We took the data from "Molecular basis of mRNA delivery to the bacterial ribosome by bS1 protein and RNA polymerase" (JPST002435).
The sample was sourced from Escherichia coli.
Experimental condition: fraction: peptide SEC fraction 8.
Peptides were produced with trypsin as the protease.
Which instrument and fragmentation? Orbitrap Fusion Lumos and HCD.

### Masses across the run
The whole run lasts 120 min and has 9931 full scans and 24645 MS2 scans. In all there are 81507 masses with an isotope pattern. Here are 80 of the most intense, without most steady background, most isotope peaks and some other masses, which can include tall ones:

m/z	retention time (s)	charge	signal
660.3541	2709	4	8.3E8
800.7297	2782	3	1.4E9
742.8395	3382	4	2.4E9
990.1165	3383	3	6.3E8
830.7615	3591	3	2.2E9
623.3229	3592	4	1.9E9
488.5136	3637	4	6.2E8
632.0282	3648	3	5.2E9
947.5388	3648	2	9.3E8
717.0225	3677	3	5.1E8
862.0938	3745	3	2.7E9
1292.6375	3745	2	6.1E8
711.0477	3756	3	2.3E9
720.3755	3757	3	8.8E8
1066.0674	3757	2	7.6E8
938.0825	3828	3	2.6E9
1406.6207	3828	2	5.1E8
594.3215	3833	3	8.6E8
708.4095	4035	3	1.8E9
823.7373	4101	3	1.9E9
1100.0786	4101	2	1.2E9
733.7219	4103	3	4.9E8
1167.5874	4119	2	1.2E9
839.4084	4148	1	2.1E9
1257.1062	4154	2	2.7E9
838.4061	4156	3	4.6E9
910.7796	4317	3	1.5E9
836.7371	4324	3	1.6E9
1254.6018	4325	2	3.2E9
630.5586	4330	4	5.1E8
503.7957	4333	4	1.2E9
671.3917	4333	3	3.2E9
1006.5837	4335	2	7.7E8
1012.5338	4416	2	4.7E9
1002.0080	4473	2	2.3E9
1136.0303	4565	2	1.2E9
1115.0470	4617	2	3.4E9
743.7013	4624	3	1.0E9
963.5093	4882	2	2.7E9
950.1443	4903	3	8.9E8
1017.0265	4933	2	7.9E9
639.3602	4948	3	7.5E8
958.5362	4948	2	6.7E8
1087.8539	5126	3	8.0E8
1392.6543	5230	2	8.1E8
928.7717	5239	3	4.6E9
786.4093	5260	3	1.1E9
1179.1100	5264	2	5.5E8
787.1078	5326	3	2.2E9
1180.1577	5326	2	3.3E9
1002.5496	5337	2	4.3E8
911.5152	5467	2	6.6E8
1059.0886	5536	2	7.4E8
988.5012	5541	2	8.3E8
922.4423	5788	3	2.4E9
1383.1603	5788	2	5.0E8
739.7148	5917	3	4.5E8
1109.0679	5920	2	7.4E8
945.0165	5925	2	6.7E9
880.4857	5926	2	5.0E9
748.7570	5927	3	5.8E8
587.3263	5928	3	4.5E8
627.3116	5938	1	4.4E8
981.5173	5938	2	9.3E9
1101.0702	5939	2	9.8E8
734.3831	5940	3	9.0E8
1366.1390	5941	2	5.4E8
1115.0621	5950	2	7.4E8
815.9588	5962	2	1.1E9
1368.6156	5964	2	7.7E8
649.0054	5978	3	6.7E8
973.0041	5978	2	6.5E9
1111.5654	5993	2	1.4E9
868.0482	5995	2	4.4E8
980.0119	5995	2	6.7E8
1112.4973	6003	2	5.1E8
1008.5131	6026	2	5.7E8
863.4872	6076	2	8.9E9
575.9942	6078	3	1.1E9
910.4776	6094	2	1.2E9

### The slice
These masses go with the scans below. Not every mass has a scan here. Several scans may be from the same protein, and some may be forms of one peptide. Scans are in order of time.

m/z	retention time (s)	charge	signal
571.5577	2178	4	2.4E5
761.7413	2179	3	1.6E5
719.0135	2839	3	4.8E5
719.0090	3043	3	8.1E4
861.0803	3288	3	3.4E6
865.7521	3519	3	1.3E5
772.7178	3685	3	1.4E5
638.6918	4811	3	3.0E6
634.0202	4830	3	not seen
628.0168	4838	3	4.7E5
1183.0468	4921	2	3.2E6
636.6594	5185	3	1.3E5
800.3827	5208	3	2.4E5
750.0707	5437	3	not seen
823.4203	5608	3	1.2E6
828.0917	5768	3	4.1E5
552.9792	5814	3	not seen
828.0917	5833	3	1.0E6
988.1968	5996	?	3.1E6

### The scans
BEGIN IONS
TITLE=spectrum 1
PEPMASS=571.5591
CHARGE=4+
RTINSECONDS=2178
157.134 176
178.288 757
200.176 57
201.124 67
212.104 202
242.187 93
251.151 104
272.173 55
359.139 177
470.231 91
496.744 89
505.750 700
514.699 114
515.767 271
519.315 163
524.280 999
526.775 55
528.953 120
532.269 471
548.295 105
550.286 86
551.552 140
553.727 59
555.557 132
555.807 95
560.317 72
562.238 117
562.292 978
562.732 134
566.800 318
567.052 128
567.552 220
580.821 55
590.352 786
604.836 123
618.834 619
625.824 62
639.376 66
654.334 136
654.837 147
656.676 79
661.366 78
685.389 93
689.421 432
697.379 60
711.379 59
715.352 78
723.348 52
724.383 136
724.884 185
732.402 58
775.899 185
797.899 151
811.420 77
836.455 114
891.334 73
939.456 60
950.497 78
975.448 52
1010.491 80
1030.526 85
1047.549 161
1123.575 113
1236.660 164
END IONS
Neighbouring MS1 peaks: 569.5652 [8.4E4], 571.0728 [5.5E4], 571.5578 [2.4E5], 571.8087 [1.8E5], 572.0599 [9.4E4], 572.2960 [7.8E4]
Matched peaks:
- 519.315: y5
- 590.352: y6
- 689.421: y7
- 836.455: y8
- 950.497: y9
- 1047.549: y10
- 524.280: y10(2+)
- 580.821: y11(2+)
- 939.456: b9
- 470.231: b9(2+)
- 1010.491: b10
- 505.750: b10(2+)
- 1123.575: b11
- 562.292: b11(2+)
- 1236.660: b12
- 618.834: b12(2+)
- 724.383: b14(2+)
- 797.899: b15(2+)
- 532.269: b15(3+)
- 201.124: y2-17
- 1030.526: y10-17
- 515.767: y10-17(2+)
- 496.744: b10-18(2+)
- 555.557: parent-64(4+)
- 567.052: parent-18(4+)
- 212.104: int(PN)
- 359.139: int(PNM[Oxidation])
- 555.807: parent-64(4+) 13C
- 724.884: b14(2+) 13C
Ranked matches:
1) AHVKGESTEALLPNM[Oxidation]VATSLAK | fairly confident, 90%
Protein: Glycine--tRNA ligase beta subunit (glyS, P00961)

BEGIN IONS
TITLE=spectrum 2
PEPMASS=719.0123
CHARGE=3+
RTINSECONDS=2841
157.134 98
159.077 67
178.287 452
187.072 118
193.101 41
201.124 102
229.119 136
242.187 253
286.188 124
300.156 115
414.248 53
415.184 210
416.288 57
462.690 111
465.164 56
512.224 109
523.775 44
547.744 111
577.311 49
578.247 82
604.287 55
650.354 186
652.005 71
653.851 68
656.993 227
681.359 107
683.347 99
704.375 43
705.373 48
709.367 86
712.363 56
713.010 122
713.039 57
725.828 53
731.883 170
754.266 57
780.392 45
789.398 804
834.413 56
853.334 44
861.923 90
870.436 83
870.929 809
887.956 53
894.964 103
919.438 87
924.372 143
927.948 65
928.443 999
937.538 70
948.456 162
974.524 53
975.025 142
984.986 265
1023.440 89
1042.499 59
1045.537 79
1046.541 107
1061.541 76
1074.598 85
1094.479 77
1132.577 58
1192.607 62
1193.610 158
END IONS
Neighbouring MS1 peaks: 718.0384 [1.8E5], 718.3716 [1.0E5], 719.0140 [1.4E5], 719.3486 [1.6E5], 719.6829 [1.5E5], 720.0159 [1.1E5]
Matched peaks:
- 286.188: y2
- 414.248: y3
- 577.311: y4
- 705.373: y5
- 834.413: y6
- 948.456: y7
- 1061.541: y8
- 1132.577: y9
- 754.266: b7
- 853.334: b8
- 924.372: b9
- 462.690: b9(2+)
- 1023.440: b10
- 512.224: b10(2+)
- 1094.479: b11
- 547.744: b11(2+)
- 604.287: b12(2+)
- 725.828: b14(2+)
- 713.010: parent-18(3+)
Ranked matches:
1) HDGEAEDVAVALNEQYQPR[Methyl] | fairly confident, 90%
Protein: Glycine--tRNA ligase beta subunit (glyS, P00961)

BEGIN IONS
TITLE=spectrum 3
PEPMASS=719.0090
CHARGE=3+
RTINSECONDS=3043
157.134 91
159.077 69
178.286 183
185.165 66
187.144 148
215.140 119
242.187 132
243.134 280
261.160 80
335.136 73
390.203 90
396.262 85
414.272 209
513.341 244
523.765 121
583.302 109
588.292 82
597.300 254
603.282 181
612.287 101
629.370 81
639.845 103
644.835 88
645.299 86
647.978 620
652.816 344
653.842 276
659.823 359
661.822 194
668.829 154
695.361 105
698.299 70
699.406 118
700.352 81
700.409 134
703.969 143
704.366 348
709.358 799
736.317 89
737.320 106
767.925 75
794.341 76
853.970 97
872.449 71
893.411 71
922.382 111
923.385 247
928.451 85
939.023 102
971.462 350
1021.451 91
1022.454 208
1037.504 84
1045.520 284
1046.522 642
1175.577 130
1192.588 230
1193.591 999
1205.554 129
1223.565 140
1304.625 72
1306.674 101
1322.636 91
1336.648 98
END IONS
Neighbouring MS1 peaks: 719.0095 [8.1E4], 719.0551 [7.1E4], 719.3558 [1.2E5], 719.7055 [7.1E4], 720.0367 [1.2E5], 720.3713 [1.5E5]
Matched peaks: none made
Ranked matches: not identified

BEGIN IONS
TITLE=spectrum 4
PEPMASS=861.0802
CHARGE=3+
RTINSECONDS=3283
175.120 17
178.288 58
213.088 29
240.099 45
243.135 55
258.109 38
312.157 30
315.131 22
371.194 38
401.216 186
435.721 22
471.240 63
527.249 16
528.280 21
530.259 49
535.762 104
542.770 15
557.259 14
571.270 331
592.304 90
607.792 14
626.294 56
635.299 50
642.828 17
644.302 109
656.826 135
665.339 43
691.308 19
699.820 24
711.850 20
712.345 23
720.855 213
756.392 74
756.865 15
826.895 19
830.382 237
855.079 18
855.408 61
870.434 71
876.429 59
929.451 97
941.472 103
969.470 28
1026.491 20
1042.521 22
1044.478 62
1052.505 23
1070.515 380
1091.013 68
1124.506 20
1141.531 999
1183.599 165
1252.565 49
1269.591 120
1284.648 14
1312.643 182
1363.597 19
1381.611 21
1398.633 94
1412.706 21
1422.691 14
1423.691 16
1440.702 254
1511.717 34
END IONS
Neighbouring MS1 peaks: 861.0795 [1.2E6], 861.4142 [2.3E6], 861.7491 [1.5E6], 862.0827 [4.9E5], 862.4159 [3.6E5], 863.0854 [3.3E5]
Matched peaks:
- 175.120: y1
- 401.216: y3
- 530.259: y4
- 644.302: y5
- 830.382: y6
- 929.451: y7
- 1044.478: y8
- 1141.531: y9
- 571.270: y9(2+)
- 1269.591: y10
- 635.299: y10(2+)
- 1398.633: y11
- 699.820: y11(2+)
- 1511.717: y12
- 528.280: b4
- 756.392: b6
- 870.434: b7
- 435.721: b7(2+)
- 941.472: b8
- 471.240: b8(2+)
- 1070.515: b9
- 535.762: b9(2+)
- 1183.599: b10
- 592.304: b10(2+)
- 1312.643: b11
- 656.826: b11(2+)
- 1440.702: b12
- 720.855: b12(2+)
- 826.895: b14(2+)
- 876.429: b15(2+)
- 969.470: b16(2+)
- 1026.491: b17(2+)
- 1091.013: b18(2+)
- 626.294: y5-18
- 1124.506: y9-17
- 1252.565: y10-17
- 1381.611: y11-17
- 691.308: y11-17(2+)
- 1052.505: b9-18
- 527.249: b9-17(2+)
- 1422.691: b12-18
- 711.850: b12-18(2+)
- 712.345: b12-17(2+)
- 1042.521: a9
- 1284.648: a11
- 1412.706: a12
- 855.079: parent-18(3+)
- 855.408: parent-17(3+)
- 213.088: int(PD)
- 240.099: int(EQ-18)
- 243.135: int(LE)
- 258.109: int(EQ)
- 312.157: int(PDV)
- 315.131: int(NAE)
- 371.194: int(LEQ)
- 1423.691: b12-18 13C
Ranked matches:
1) ERLEEVNAELEQPDVWNEPER | confident, 99%
Protein: Peptide chain release factor 2 (prfB, P66024)

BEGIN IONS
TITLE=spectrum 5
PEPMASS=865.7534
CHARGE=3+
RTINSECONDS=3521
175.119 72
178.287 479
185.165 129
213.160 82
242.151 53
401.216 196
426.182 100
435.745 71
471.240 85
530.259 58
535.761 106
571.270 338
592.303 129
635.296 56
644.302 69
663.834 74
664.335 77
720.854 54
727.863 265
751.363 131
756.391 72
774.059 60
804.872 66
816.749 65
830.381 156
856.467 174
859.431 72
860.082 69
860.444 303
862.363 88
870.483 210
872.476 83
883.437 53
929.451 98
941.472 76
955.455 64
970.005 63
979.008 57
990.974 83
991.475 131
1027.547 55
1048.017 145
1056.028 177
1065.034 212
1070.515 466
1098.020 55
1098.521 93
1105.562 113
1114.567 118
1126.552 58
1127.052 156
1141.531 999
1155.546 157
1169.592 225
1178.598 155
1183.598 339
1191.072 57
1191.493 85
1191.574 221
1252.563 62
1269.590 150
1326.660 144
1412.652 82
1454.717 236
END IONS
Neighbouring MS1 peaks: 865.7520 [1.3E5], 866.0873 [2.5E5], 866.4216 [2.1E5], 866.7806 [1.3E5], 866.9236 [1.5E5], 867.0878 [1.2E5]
Compared with scan 4, the neutral mass is about 14.02 Da heavier. Shared peaks include scan 4's y4, y5, y6, y7, y9, y9(2+), y10 and y10(2+). Moved by the same mass, divided by the ion's charge: scan 4's b11 to 1326.660, b11(2+) to 663.834, b12 to 1454.717, b12(2+) to 727.863, b15(2+) to 883.437.
Matched peaks:
- 175.119: y1
- 401.216: y3
- 530.259: y4
- 644.302: y5
- 830.381: y6
- 929.451: y7
- 1141.531: y9
- 571.270: y9(2+)
- 1269.590: y10
- 635.296: y10(2+)
- 1412.652: y11
- 1155.546: y19(2+)
- 756.391: b6
- 941.472: b8
- 471.240: b8(2+)
- 1070.515: b9
- 535.761: b9(2+)
- 1183.598: b10
- 592.303: b10(2+)
- 1326.660: b11
- 663.834: b11(2+)
- 1454.717: b12
- 727.863: b12(2+)
- 883.437: b15(2+)
- 1098.020: b18(2+)
- 1252.563: y10-17
- 860.082: parent-17(3+)
- 664.335: b11(2+) 13C
- 1098.521: b18(2+) 13C
Ranked matches:
1) ERLEEVNAELE[Methyl]QPDVWNEPER | fairly confident, 90%
Protein: Peptide chain release factor 2 (prfB, P66024)

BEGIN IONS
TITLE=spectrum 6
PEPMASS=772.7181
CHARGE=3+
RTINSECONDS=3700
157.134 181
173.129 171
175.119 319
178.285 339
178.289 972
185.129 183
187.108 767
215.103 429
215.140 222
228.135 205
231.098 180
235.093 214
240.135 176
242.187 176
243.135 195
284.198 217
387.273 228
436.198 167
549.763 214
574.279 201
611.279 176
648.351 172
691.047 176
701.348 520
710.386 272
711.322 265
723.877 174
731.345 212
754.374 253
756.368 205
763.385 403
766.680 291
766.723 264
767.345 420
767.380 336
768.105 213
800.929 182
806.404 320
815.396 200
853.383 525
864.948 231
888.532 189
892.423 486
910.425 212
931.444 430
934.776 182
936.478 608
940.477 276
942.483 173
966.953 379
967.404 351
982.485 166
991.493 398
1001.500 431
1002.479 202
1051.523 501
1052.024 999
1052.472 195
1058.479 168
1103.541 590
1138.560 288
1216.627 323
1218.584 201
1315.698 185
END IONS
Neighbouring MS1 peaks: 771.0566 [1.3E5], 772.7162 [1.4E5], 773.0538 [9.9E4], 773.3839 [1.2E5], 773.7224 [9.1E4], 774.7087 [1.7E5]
Matched peaks:
- 710.386: y6
- 940.477: y8
- 1103.541: y9
- 1216.627: y10
- 1315.698: y11
- 864.948: y15(2+)
- 936.478: y16(2+)
- 1051.523: y18(2+)
- 701.348: y18(3+)
- 215.103: b2
- 187.108: a2
- 1052.024: y18(2+) 13C
Ranked matches:
1) DVTEE[Methyl]EGNIVIYTEPTDLHK | doubtful, 35%
2) none of these | leaning, 65%
Protein: Probable transcriptional regulatory protein YeeN (yeeN, Q8X8V5), if the peptide is right

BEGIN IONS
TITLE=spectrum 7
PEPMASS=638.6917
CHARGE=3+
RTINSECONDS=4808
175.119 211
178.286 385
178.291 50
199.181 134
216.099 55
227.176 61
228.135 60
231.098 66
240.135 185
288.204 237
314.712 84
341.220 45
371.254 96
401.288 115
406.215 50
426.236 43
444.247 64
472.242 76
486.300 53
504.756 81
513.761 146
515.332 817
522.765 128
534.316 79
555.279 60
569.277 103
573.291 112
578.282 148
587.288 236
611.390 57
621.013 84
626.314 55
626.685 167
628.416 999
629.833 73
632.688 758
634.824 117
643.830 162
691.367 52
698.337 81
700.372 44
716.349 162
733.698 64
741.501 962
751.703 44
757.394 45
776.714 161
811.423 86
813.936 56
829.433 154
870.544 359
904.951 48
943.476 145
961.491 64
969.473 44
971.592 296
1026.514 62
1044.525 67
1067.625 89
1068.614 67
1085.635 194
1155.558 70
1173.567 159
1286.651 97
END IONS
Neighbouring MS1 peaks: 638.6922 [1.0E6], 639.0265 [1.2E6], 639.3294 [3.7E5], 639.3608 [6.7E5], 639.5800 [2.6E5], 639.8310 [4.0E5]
Matched peaks:
- 175.119: y1
- 288.204: y2
- 401.288: y3
- 515.332: y4
- 628.416: y5
- 314.712: y5(2+)
- 741.501: y6
- 371.254: y6(2+)
- 870.544: y7
- 971.592: y8
- 486.300: y8(2+)
- 1085.635: y9
- 444.247: b4
- 573.291: b5
- 716.349: b6
- 829.433: b7
- 943.476: b8
- 472.242: b8(2+)
- 1044.525: b9
- 522.765: b9(2+)
- 1173.567: b10
- 587.288: b10(2+)
- 1286.651: b11
- 643.830: b11(2+)
- 700.372: b12(2+)
- 757.394: b13(2+)
- 813.936: b14(2+)
- 611.390: y5-17
- 1067.625: y9-18
- 1068.614: y9-17
- 534.316: y9-18(2+)
- 240.135: b2-18
- 426.236: b4-18
- 555.279: b5-18
- 698.337: b6-18
- 811.423: b7-18
- 406.215: b7-18(2+)
- 1026.514: b9-18
- 513.761: b9-18(2+)
- 1155.558: b10-18
- 578.282: b10-18(2+)
- 634.824: b11-18(2+)
- 691.367: b12-18(2+)
- 632.688: parent-18(3+)
- 199.181: int(LL-28)
- 216.099: int(NT)
- 227.176: int(LL)
- 228.135: int(LN)
- 231.098: int(TE)
- 341.220: int(LLN)
Ranked matches:
1) EKSVEE[Methyl]LNTELLNLLR | fairly confident, 90%
Protein: Large ribosomal subunit protein uL29 (rpmC, P0A7M8)

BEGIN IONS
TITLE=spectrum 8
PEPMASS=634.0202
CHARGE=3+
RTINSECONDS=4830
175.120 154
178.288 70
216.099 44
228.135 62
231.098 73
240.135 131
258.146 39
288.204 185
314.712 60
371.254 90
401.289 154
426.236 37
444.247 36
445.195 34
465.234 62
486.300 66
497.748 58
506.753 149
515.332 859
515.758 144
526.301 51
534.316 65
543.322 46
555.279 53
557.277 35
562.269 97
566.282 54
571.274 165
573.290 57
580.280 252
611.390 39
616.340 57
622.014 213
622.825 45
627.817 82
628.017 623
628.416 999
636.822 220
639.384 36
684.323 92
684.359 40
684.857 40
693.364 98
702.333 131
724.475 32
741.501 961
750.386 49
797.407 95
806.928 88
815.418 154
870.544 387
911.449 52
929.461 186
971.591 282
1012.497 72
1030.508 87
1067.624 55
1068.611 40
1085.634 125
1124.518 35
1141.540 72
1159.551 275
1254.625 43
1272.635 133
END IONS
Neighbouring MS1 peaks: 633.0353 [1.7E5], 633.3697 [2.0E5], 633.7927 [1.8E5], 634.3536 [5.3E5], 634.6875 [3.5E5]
Compared with scan 7, the neutral mass is about 14.01 Da lighter. Shared peaks include that scan's y5, y5(2+), y6, y6(2+), y7, y8, y8(2+) and y9. Shifted by that mass, divided by the ion's charge: that scan's b6 to 702.333, b7 to 815.418, b8 to 929.461, b8(2+) to 465.234, b9 to 1030.508.
Matched peaks:
- 175.120: y1
- 288.204: y2
- 401.289: y3
- 515.332: y4
- 628.416: y5
- 314.712: y5(2+)
- 741.501: y6
- 371.254: y6(2+)
- 870.544: y7
- 971.591: y8
- 486.300: y8(2+)
- 1085.634: y9
- 543.322: y9(2+)
- 258.146: b2
- 444.247: b4
- 573.290: b5
- 702.333: b6
- 815.418: b7
- 929.461: b8
- 465.234: b8(2+)
- 1030.508: b9
- 515.758: b9(2+)
- 1159.551: b10
- 580.280: b10(2+)
- 1272.635: b11
- 636.822: b11(2+)
- 693.364: b12(2+)
- 750.386: b13(2+)
- 806.928: b14(2+)
- 611.390: y5-17
- 724.475: y6-17
- 1067.624: y9-18
- 1068.611: y9-17
- 534.316: y9-18(2+)
- 240.135: b2-18
- 426.236: b4-18
- 555.279: b5-18
- 684.323: b6-18
- 797.407: b7-18
- 911.449: b8-18
- 1012.497: b9-18
- 506.753: b9-18(2+)
- 1141.540: b10-18
- 571.274: b10-18(2+)
- 1254.625: b11-18
- 627.817: b11-18(2+)
- 684.359: b12-18(2+)
- 684.857: b12-17(2+)
- 628.017: parent-18(3+)
- 216.099: int(NT)
- 228.135: int(LN)
- 231.098: int(TE)
- 445.195: int(SVEE)
Ranked matches:
1) EKSVEELNTELLNLLR | confident, 99%
Protein: Large ribosomal subunit protein uL29 (rpmC, P0A7M8)

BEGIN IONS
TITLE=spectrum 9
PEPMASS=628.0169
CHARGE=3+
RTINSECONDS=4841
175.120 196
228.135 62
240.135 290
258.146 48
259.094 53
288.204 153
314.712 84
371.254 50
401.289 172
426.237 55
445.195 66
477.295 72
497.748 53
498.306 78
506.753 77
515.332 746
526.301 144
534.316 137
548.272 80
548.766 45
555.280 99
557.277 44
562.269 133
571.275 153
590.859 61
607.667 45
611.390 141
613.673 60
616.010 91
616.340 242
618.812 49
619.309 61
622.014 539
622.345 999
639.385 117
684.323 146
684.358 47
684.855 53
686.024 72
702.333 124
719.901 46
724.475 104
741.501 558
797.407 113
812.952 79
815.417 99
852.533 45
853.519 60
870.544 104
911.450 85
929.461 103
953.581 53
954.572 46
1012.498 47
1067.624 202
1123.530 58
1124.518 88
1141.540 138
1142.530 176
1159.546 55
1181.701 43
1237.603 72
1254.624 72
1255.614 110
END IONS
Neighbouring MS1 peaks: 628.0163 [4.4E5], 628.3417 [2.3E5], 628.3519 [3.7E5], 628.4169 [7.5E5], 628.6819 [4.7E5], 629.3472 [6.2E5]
Compared with scan 8, the neutral mass is about 18.01 Da lighter. The peaks in common include that scan's y1, y2, y3, y4, y5(2+), y6, y6(2+) and y7. Shifted by that mass, divided by the ion's charge: scan 8's b9 to 1012.498, b9(2+) to 506.753, b10 to 1141.540, b10(2+) to 571.275, b11 to 1254.624.
Matched peaks:
- 175.120: y1
- 288.204: y2
- 401.289: y3
- 515.332: y4
- 314.712: y5(2+)
- 741.501: y6
- 371.254: y6(2+)
- 870.544: y7
- 953.581: y8
- 477.295: y8(2+)
- 1067.624: y9
- 534.316: y9(2+)
- 590.859: y10(2+)
- 719.901: y12(2+)
- 812.952: y14(2+)
- 258.146: b2
- 702.333: b6
- 815.417: b7
- 929.461: b8
- 1012.498: b9
- 506.753: b9(2+)
- 1141.540: b10
- 571.275: b10(2+)
- 1254.624: b11
- 684.358: b12(2+)
- 498.306: y4-17
- 611.390: y5-17
- 724.475: y6-17
- 852.533: y7-18
- 853.519: y7-17
- 240.135: b2-18
- 426.237: b4-18
- 555.280: b5-18
- 684.323: b6-18
- 797.407: b7-18
- 911.450: b8-18
- 497.748: b9-18(2+)
- 1123.530: b10-18
- 1124.518: b10-17
- 562.269: b10-18(2+)
- 1237.603: b11-17
- 618.812: b11-18(2+)
- 619.309: b11-17(2+)
- 622.014: parent-18(3+)
- 622.345: parent-17(3+)
- 228.135: int(LN)
- 259.094: int(EE)
- 445.195: int(SVEE)
- 684.855: b12(2+) 13C
Ranked matches:
1) EKSVEELNT[Dehydrated]ELLNLLR | fairly confident, 90%
Protein: Large ribosomal subunit protein uL29 (rpmC, P0A7M8)

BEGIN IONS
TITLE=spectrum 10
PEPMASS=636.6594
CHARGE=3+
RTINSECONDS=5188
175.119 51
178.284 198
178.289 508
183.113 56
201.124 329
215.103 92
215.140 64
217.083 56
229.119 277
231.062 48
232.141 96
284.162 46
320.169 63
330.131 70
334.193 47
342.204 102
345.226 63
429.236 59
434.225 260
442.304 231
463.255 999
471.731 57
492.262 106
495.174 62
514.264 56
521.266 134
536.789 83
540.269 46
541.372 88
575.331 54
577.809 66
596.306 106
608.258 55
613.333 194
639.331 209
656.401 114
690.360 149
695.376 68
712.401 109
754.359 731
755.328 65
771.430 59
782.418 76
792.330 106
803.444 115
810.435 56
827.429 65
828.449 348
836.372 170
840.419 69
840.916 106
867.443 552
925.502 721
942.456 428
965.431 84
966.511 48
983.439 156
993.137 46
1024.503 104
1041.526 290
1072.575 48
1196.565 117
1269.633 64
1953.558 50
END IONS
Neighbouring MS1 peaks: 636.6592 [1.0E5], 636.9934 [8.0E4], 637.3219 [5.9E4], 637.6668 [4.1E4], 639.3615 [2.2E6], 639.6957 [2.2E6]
Matched peaks:
- 175.119: y1
- 232.141: y2
- 345.226: y3
- 492.262: y4
- 639.331: y5
- 320.169: y5(2+)
- 754.359: y6
- 867.443: y7
- 434.225: y7(2+)
- 966.511: y8
- 1196.565: y10
- 215.140: b2
- 514.264: b5
- 613.333: b6
- 712.401: b7
- 827.429: b8
- 942.456: b9
- 1041.526: b10
- 1269.633: b12
- 575.331: y5-64
- 690.360: y6-64
- 803.444: y7-64
- 596.306: b6-17
- 695.376: b7-17
- 1024.503: b10-17
- 330.131: int(VDD)
Ranked matches:
1) LTNANVVDDVIDFM[Oxidation]LGR | confident, 99%
Protein: Glycine--tRNA ligase beta subunit (glyS, P00961)

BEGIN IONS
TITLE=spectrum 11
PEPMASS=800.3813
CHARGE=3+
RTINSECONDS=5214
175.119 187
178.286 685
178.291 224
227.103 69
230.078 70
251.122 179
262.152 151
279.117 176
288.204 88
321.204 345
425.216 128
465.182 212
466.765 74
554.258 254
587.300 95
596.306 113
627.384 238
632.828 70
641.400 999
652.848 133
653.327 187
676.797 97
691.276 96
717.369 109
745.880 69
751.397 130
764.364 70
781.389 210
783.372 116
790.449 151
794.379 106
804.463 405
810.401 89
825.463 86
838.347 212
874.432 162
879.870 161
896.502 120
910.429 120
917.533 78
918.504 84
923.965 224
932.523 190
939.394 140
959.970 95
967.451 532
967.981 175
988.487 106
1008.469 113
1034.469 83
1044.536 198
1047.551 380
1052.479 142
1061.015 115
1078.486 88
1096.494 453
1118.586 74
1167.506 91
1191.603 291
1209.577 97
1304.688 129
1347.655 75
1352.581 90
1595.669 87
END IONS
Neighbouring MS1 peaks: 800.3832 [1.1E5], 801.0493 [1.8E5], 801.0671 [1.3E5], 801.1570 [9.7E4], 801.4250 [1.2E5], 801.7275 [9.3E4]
Matched peaks:
- 175.119: y1
- 288.204: y2
- 641.400: y5
- 321.204: y5(2+)
- 804.463: y6
- 932.523: y7
- 466.765: y7(2+)
- 1047.551: y8
- 1118.586: y9
- 1347.655: y11
- 967.981: y16(2+)
- 1061.015: y18(2+)
- 279.117: b2
- 465.182: b4
- 691.276: b6
- 838.347: b7
- 939.394: b8
- 1052.479: b9
- 1167.506: b10
- 1352.581: b12
- 1595.669: b14
- 1034.469: b9-18
- 251.122: a2
- 794.379: parent-18(3+)
- 227.103: int(EP)
- 230.078: int(DN)
Ranked matches:
1) FMGEPEFTIDNADQYPE[Methyl]ILR | fairly confident, 85%
2) none of these | doubtful, 15%
Protein: Glycine--tRNA ligase beta subunit (glyS, P00961)

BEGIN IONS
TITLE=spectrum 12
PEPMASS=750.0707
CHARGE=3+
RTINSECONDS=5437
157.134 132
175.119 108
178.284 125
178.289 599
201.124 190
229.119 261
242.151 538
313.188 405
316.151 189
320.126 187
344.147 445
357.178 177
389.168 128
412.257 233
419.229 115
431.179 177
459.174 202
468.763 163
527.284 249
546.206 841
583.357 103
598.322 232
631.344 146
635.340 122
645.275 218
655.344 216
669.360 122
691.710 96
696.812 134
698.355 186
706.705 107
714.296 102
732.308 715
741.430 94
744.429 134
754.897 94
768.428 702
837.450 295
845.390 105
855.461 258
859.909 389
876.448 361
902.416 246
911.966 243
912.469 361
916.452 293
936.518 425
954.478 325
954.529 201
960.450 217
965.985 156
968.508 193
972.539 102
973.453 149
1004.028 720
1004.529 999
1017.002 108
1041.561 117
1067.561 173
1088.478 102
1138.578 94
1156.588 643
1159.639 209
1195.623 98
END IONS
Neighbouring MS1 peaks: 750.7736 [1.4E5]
Matched peaks: none made
Ranked matches: unknown

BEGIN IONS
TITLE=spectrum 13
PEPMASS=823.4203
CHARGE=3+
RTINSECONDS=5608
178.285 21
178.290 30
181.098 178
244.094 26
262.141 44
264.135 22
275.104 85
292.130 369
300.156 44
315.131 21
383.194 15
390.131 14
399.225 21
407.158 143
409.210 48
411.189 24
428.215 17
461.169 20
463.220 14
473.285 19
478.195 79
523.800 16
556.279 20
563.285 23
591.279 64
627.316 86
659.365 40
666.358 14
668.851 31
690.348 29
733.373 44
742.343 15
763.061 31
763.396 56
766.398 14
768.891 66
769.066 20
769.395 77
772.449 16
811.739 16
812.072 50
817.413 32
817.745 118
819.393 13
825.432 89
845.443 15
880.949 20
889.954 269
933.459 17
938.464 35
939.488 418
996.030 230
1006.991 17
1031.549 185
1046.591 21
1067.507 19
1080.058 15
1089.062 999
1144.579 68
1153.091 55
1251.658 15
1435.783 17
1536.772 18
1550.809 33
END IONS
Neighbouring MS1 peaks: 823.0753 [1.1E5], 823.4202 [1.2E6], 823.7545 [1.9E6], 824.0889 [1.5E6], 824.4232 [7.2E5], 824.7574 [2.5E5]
Matched peaks:
- 262.141: y2
- 409.210: y3
- 556.279: y4
- 627.316: y5
- 742.343: y6
- 938.464: y8
- 1067.507: y9
- 668.851: y11(2+)
- 733.373: y12(2+)
- 1536.772: y13
- 768.891: y13(2+)
- 825.432: y14(2+)
- 889.954: y15(2+)
- 939.488: y16(2+)
- 996.030: y17(2+)
- 1031.549: y18(2+)
- 1089.062: y19(2+)
- 1153.091: y20(2+)
- 769.066: y20(3+)
- 292.130: b2
- 407.158: b3
- 478.195: b4
- 591.279: b5
- 690.348: b6
- 819.393: b7
- 880.949: y15-18(2+)
- 1080.058: y19-18(2+)
- 1144.579: y20-17(2+)
- 275.104: b2-17
- 390.131: b3-17
- 461.169: b4-17
- 264.135: a2
- 563.285: a5
- 817.413: parent-18(3+)
- 817.745: parent-17(3+)
- 244.094: int(QD)
- 300.156: int(DAL)
- 315.131: int(QDA)
- 383.194: int(PVDA)
- 399.225: int(DALV)
- 428.215: int(QDAL)
- 769.395: y13(2+) 13C
Ranked matches:
1) YQDALVELAELREPVDAFFDK | confident, 99%
Protein: Glycine--tRNA ligase beta subunit (glyS, P00961)

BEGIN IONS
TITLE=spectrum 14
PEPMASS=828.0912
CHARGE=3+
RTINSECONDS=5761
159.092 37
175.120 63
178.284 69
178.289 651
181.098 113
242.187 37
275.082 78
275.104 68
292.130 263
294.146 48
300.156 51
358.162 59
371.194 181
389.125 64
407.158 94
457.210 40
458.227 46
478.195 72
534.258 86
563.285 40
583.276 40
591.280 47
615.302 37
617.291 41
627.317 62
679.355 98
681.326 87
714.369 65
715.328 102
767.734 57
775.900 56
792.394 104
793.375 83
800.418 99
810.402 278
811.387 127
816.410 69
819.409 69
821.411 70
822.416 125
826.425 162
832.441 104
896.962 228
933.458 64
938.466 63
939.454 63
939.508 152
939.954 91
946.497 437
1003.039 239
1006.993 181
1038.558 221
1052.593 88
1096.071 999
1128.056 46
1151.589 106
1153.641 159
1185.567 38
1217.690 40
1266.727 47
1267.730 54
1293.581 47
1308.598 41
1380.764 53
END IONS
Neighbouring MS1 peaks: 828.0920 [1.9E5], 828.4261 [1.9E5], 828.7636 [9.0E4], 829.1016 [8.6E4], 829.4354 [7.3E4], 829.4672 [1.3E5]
Matched peaks:
- 627.317: y5
- 938.466: y8
- 534.258: y9(2+)
- 775.900: y13(2+)
- 832.441: y14(2+)
- 896.962: y15(2+)
- 946.497: y16(2+)
- 1003.039: y17(2+)
- 1038.558: y18(2+)
- 1096.071: y19(2+)
- 292.130: b2
- 407.158: b3
- 478.195: b4
- 591.280: b5
- 1151.589: y20-17(2+)
- 275.104: b2-17
- 563.285: a5
- 822.416: parent-17(3+)
- 300.156: int(DAL)
Ranked matches:
1) YQDALVELAE[Methyl]LREPVDAFFDK | tentative, 40%
2) YQDALVELAELRE[Methyl]PVDAFFDK | doubtful, 25%
3) YQDALVELAELR[Methyl]EPVDAFFDK | doubtful, 20%
4) none of these | doubtful, 15%
Protein: Glycine--tRNA ligase beta subunit (glyS, P00961)

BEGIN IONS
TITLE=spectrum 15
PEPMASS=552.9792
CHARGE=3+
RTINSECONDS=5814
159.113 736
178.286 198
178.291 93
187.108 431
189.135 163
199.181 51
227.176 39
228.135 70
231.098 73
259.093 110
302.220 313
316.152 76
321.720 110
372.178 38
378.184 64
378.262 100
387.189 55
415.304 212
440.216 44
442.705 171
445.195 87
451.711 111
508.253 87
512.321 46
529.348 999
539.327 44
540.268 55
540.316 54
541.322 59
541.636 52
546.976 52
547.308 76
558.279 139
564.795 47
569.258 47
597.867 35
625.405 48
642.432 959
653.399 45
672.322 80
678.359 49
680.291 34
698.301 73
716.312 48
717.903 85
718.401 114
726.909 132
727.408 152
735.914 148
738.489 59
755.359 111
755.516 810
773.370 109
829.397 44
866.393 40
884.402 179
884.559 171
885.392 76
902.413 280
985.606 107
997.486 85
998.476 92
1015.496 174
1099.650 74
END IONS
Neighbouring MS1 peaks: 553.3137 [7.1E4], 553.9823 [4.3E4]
Matched peaks:
- 189.135: y1
- 302.220: y2
- 415.304: y3
- 529.348: y4
- 642.432: y5
- 321.720: y5(2+)
- 755.516: y6
- 378.262: y6(2+)
- 884.559: y7
- 985.606: y8
- 1099.650: y9
- 735.914: y12(2+)
- 187.108: b2
- 316.152: b3
- 445.195: b4
- 558.279: b5
- 672.322: b6
- 773.370: b7
- 902.413: b8
- 1015.496: b9
- 512.321: y4-17
- 625.405: y5-17
- 738.489: y6-17
- 541.322: y9-18(2+)
- 597.867: y10-18(2+)
- 726.909: y12-18(2+)
- 727.408: y12-17(2+)
- 540.268: b5-18
- 755.359: b7-18
- 884.402: b8-18
- 885.392: b8-17
- 997.486: b9-18
- 998.476: b9-17
- 159.113: a2
- 546.976: parent-18(3+)
- 547.308: parent-17(3+)
- 199.181: int(LL-28)
- 227.176: int(LL)
- 228.135: int(LN)
- 231.098: int(TE)
- 259.093: int(EE)
- 372.178: int(EEL)
Ranked matches:
1) SVEELNTELLNLLR[Methyl] | fairly confident, 90%
Protein: Large ribosomal subunit protein uL29 (rpmC, P0A7M8)

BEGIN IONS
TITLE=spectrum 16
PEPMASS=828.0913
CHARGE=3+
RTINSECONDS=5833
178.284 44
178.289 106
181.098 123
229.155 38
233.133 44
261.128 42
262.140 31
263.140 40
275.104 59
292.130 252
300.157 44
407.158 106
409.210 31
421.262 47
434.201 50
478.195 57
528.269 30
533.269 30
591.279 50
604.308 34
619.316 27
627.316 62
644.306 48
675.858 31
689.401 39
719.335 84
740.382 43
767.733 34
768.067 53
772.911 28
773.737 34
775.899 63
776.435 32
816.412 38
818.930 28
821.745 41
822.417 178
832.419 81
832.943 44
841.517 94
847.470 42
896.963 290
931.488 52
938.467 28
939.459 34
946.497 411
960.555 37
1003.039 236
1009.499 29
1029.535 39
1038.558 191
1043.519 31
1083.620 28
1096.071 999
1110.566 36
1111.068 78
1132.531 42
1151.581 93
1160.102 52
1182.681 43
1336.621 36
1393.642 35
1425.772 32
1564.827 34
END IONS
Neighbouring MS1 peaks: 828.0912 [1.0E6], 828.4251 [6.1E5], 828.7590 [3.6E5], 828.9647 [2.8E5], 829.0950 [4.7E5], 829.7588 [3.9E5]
Relative to scan 13, the neutral mass is about 14.01 Da heavier. Recurring here: scan 13's b2, b3, b4, b5, y2, y3, y5 and y8. Shifted by that mass, divided by the ion's charge: scan 13's y11(2+) to 675.858, y12(2+) to 740.382, y13(2+) to 775.899, y15(2+) to 896.963, y16(2+) to 946.497.
Matched peaks:
- 262.140: y2
- 409.210: y3
- 627.316: y5
- 938.467: y8
- 619.316: y10(2+)
- 675.858: y11(2+)
- 740.382: y12(2+)
- 775.899: y13(2+)
- 896.963: y15(2+)
- 946.497: y16(2+)
- 1003.039: y17(2+)
- 1038.558: y18(2+)
- 1096.071: y19(2+)
- 1160.102: y20(2+)
- 773.737: y20(3+)
- 292.130: b2
- 407.158: b3
- 478.195: b4
- 591.279: b5
- 772.911: b13(2+)
- 1111.068: b19(2+)
- 1151.581: y20-17(2+)
- 275.104: b2-17
- 822.417: parent-17(3+)
- 300.157: int(DAL)
Ranked matches:
1) YQDALVELAELRE[Methyl]PVDAFFDK | tentative, 55%
2) YQDALVELAELR[Methyl]EPVDAFFDK | doubtful, 30%
3) none of these | doubtful, 15%
Protein: Glycine--tRNA ligase beta subunit (glyS, P00961)

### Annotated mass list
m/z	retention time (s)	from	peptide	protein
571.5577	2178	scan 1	AHVKGESTEALLPNM[Oxidation]VATSLAK	glyS
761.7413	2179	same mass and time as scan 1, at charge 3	AHVKGESTEALLPNM[Oxidation]VATSLAK	glyS
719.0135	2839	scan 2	HDGEAEDVAVALNEQYQPR[Methyl]	glyS
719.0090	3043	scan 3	unknown	-
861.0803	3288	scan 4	ERLEEVNAELEQPDVWNEPER	prfB
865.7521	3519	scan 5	ERLEEVNAELE[Methyl]QPDVWNEPER	prfB
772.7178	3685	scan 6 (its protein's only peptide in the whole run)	DVTEE[Methyl]EGNIVIYTEPTDLHK (only a guess)	yeeN, if the peptide is right (rests on one peptide)
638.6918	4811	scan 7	EKSVEE[Methyl]LNTELLNLLR	rpmC
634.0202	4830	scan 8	EKSVEELNTELLNLLR	rpmC
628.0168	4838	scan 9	EKSVEELNT[Dehydrated]ELLNLLR	rpmC
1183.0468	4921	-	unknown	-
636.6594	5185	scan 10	LTNANVVDDVIDFM[Oxidation]LGR	glyS
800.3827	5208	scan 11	FMGEPEFTIDNADQYPE[Methyl]ILR	glyS
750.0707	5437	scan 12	unknown	-
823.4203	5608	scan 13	YQDALVELAELREPVDAFFDK	glyS
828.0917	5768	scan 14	YQDALVELAE[Methyl]LREPVDAFFDK (site uncertain)	glyS
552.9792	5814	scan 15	SVEELNTELLNLLR[Methyl]	rpmC
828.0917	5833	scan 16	YQDALVELAELRE[Methyl]PVDAFFDK (site uncertain)	glyS
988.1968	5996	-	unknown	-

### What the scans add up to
- Scans 1, 2, 10, 11, 13, 14 and 16: 5 peptides of Glycine--tRNA ligase beta subunit (glyS, P00961). These scans cover residues 120-141, 191-210, 419-437, 515-531 and 634-654 of its 689 residues.
- Scans 7, 8, 9 and 15: 2 peptides of Large ribosomal subunit protein uL29 (rpmC, P0A7M8). These scans cover residues 8-23 of its 63 residues.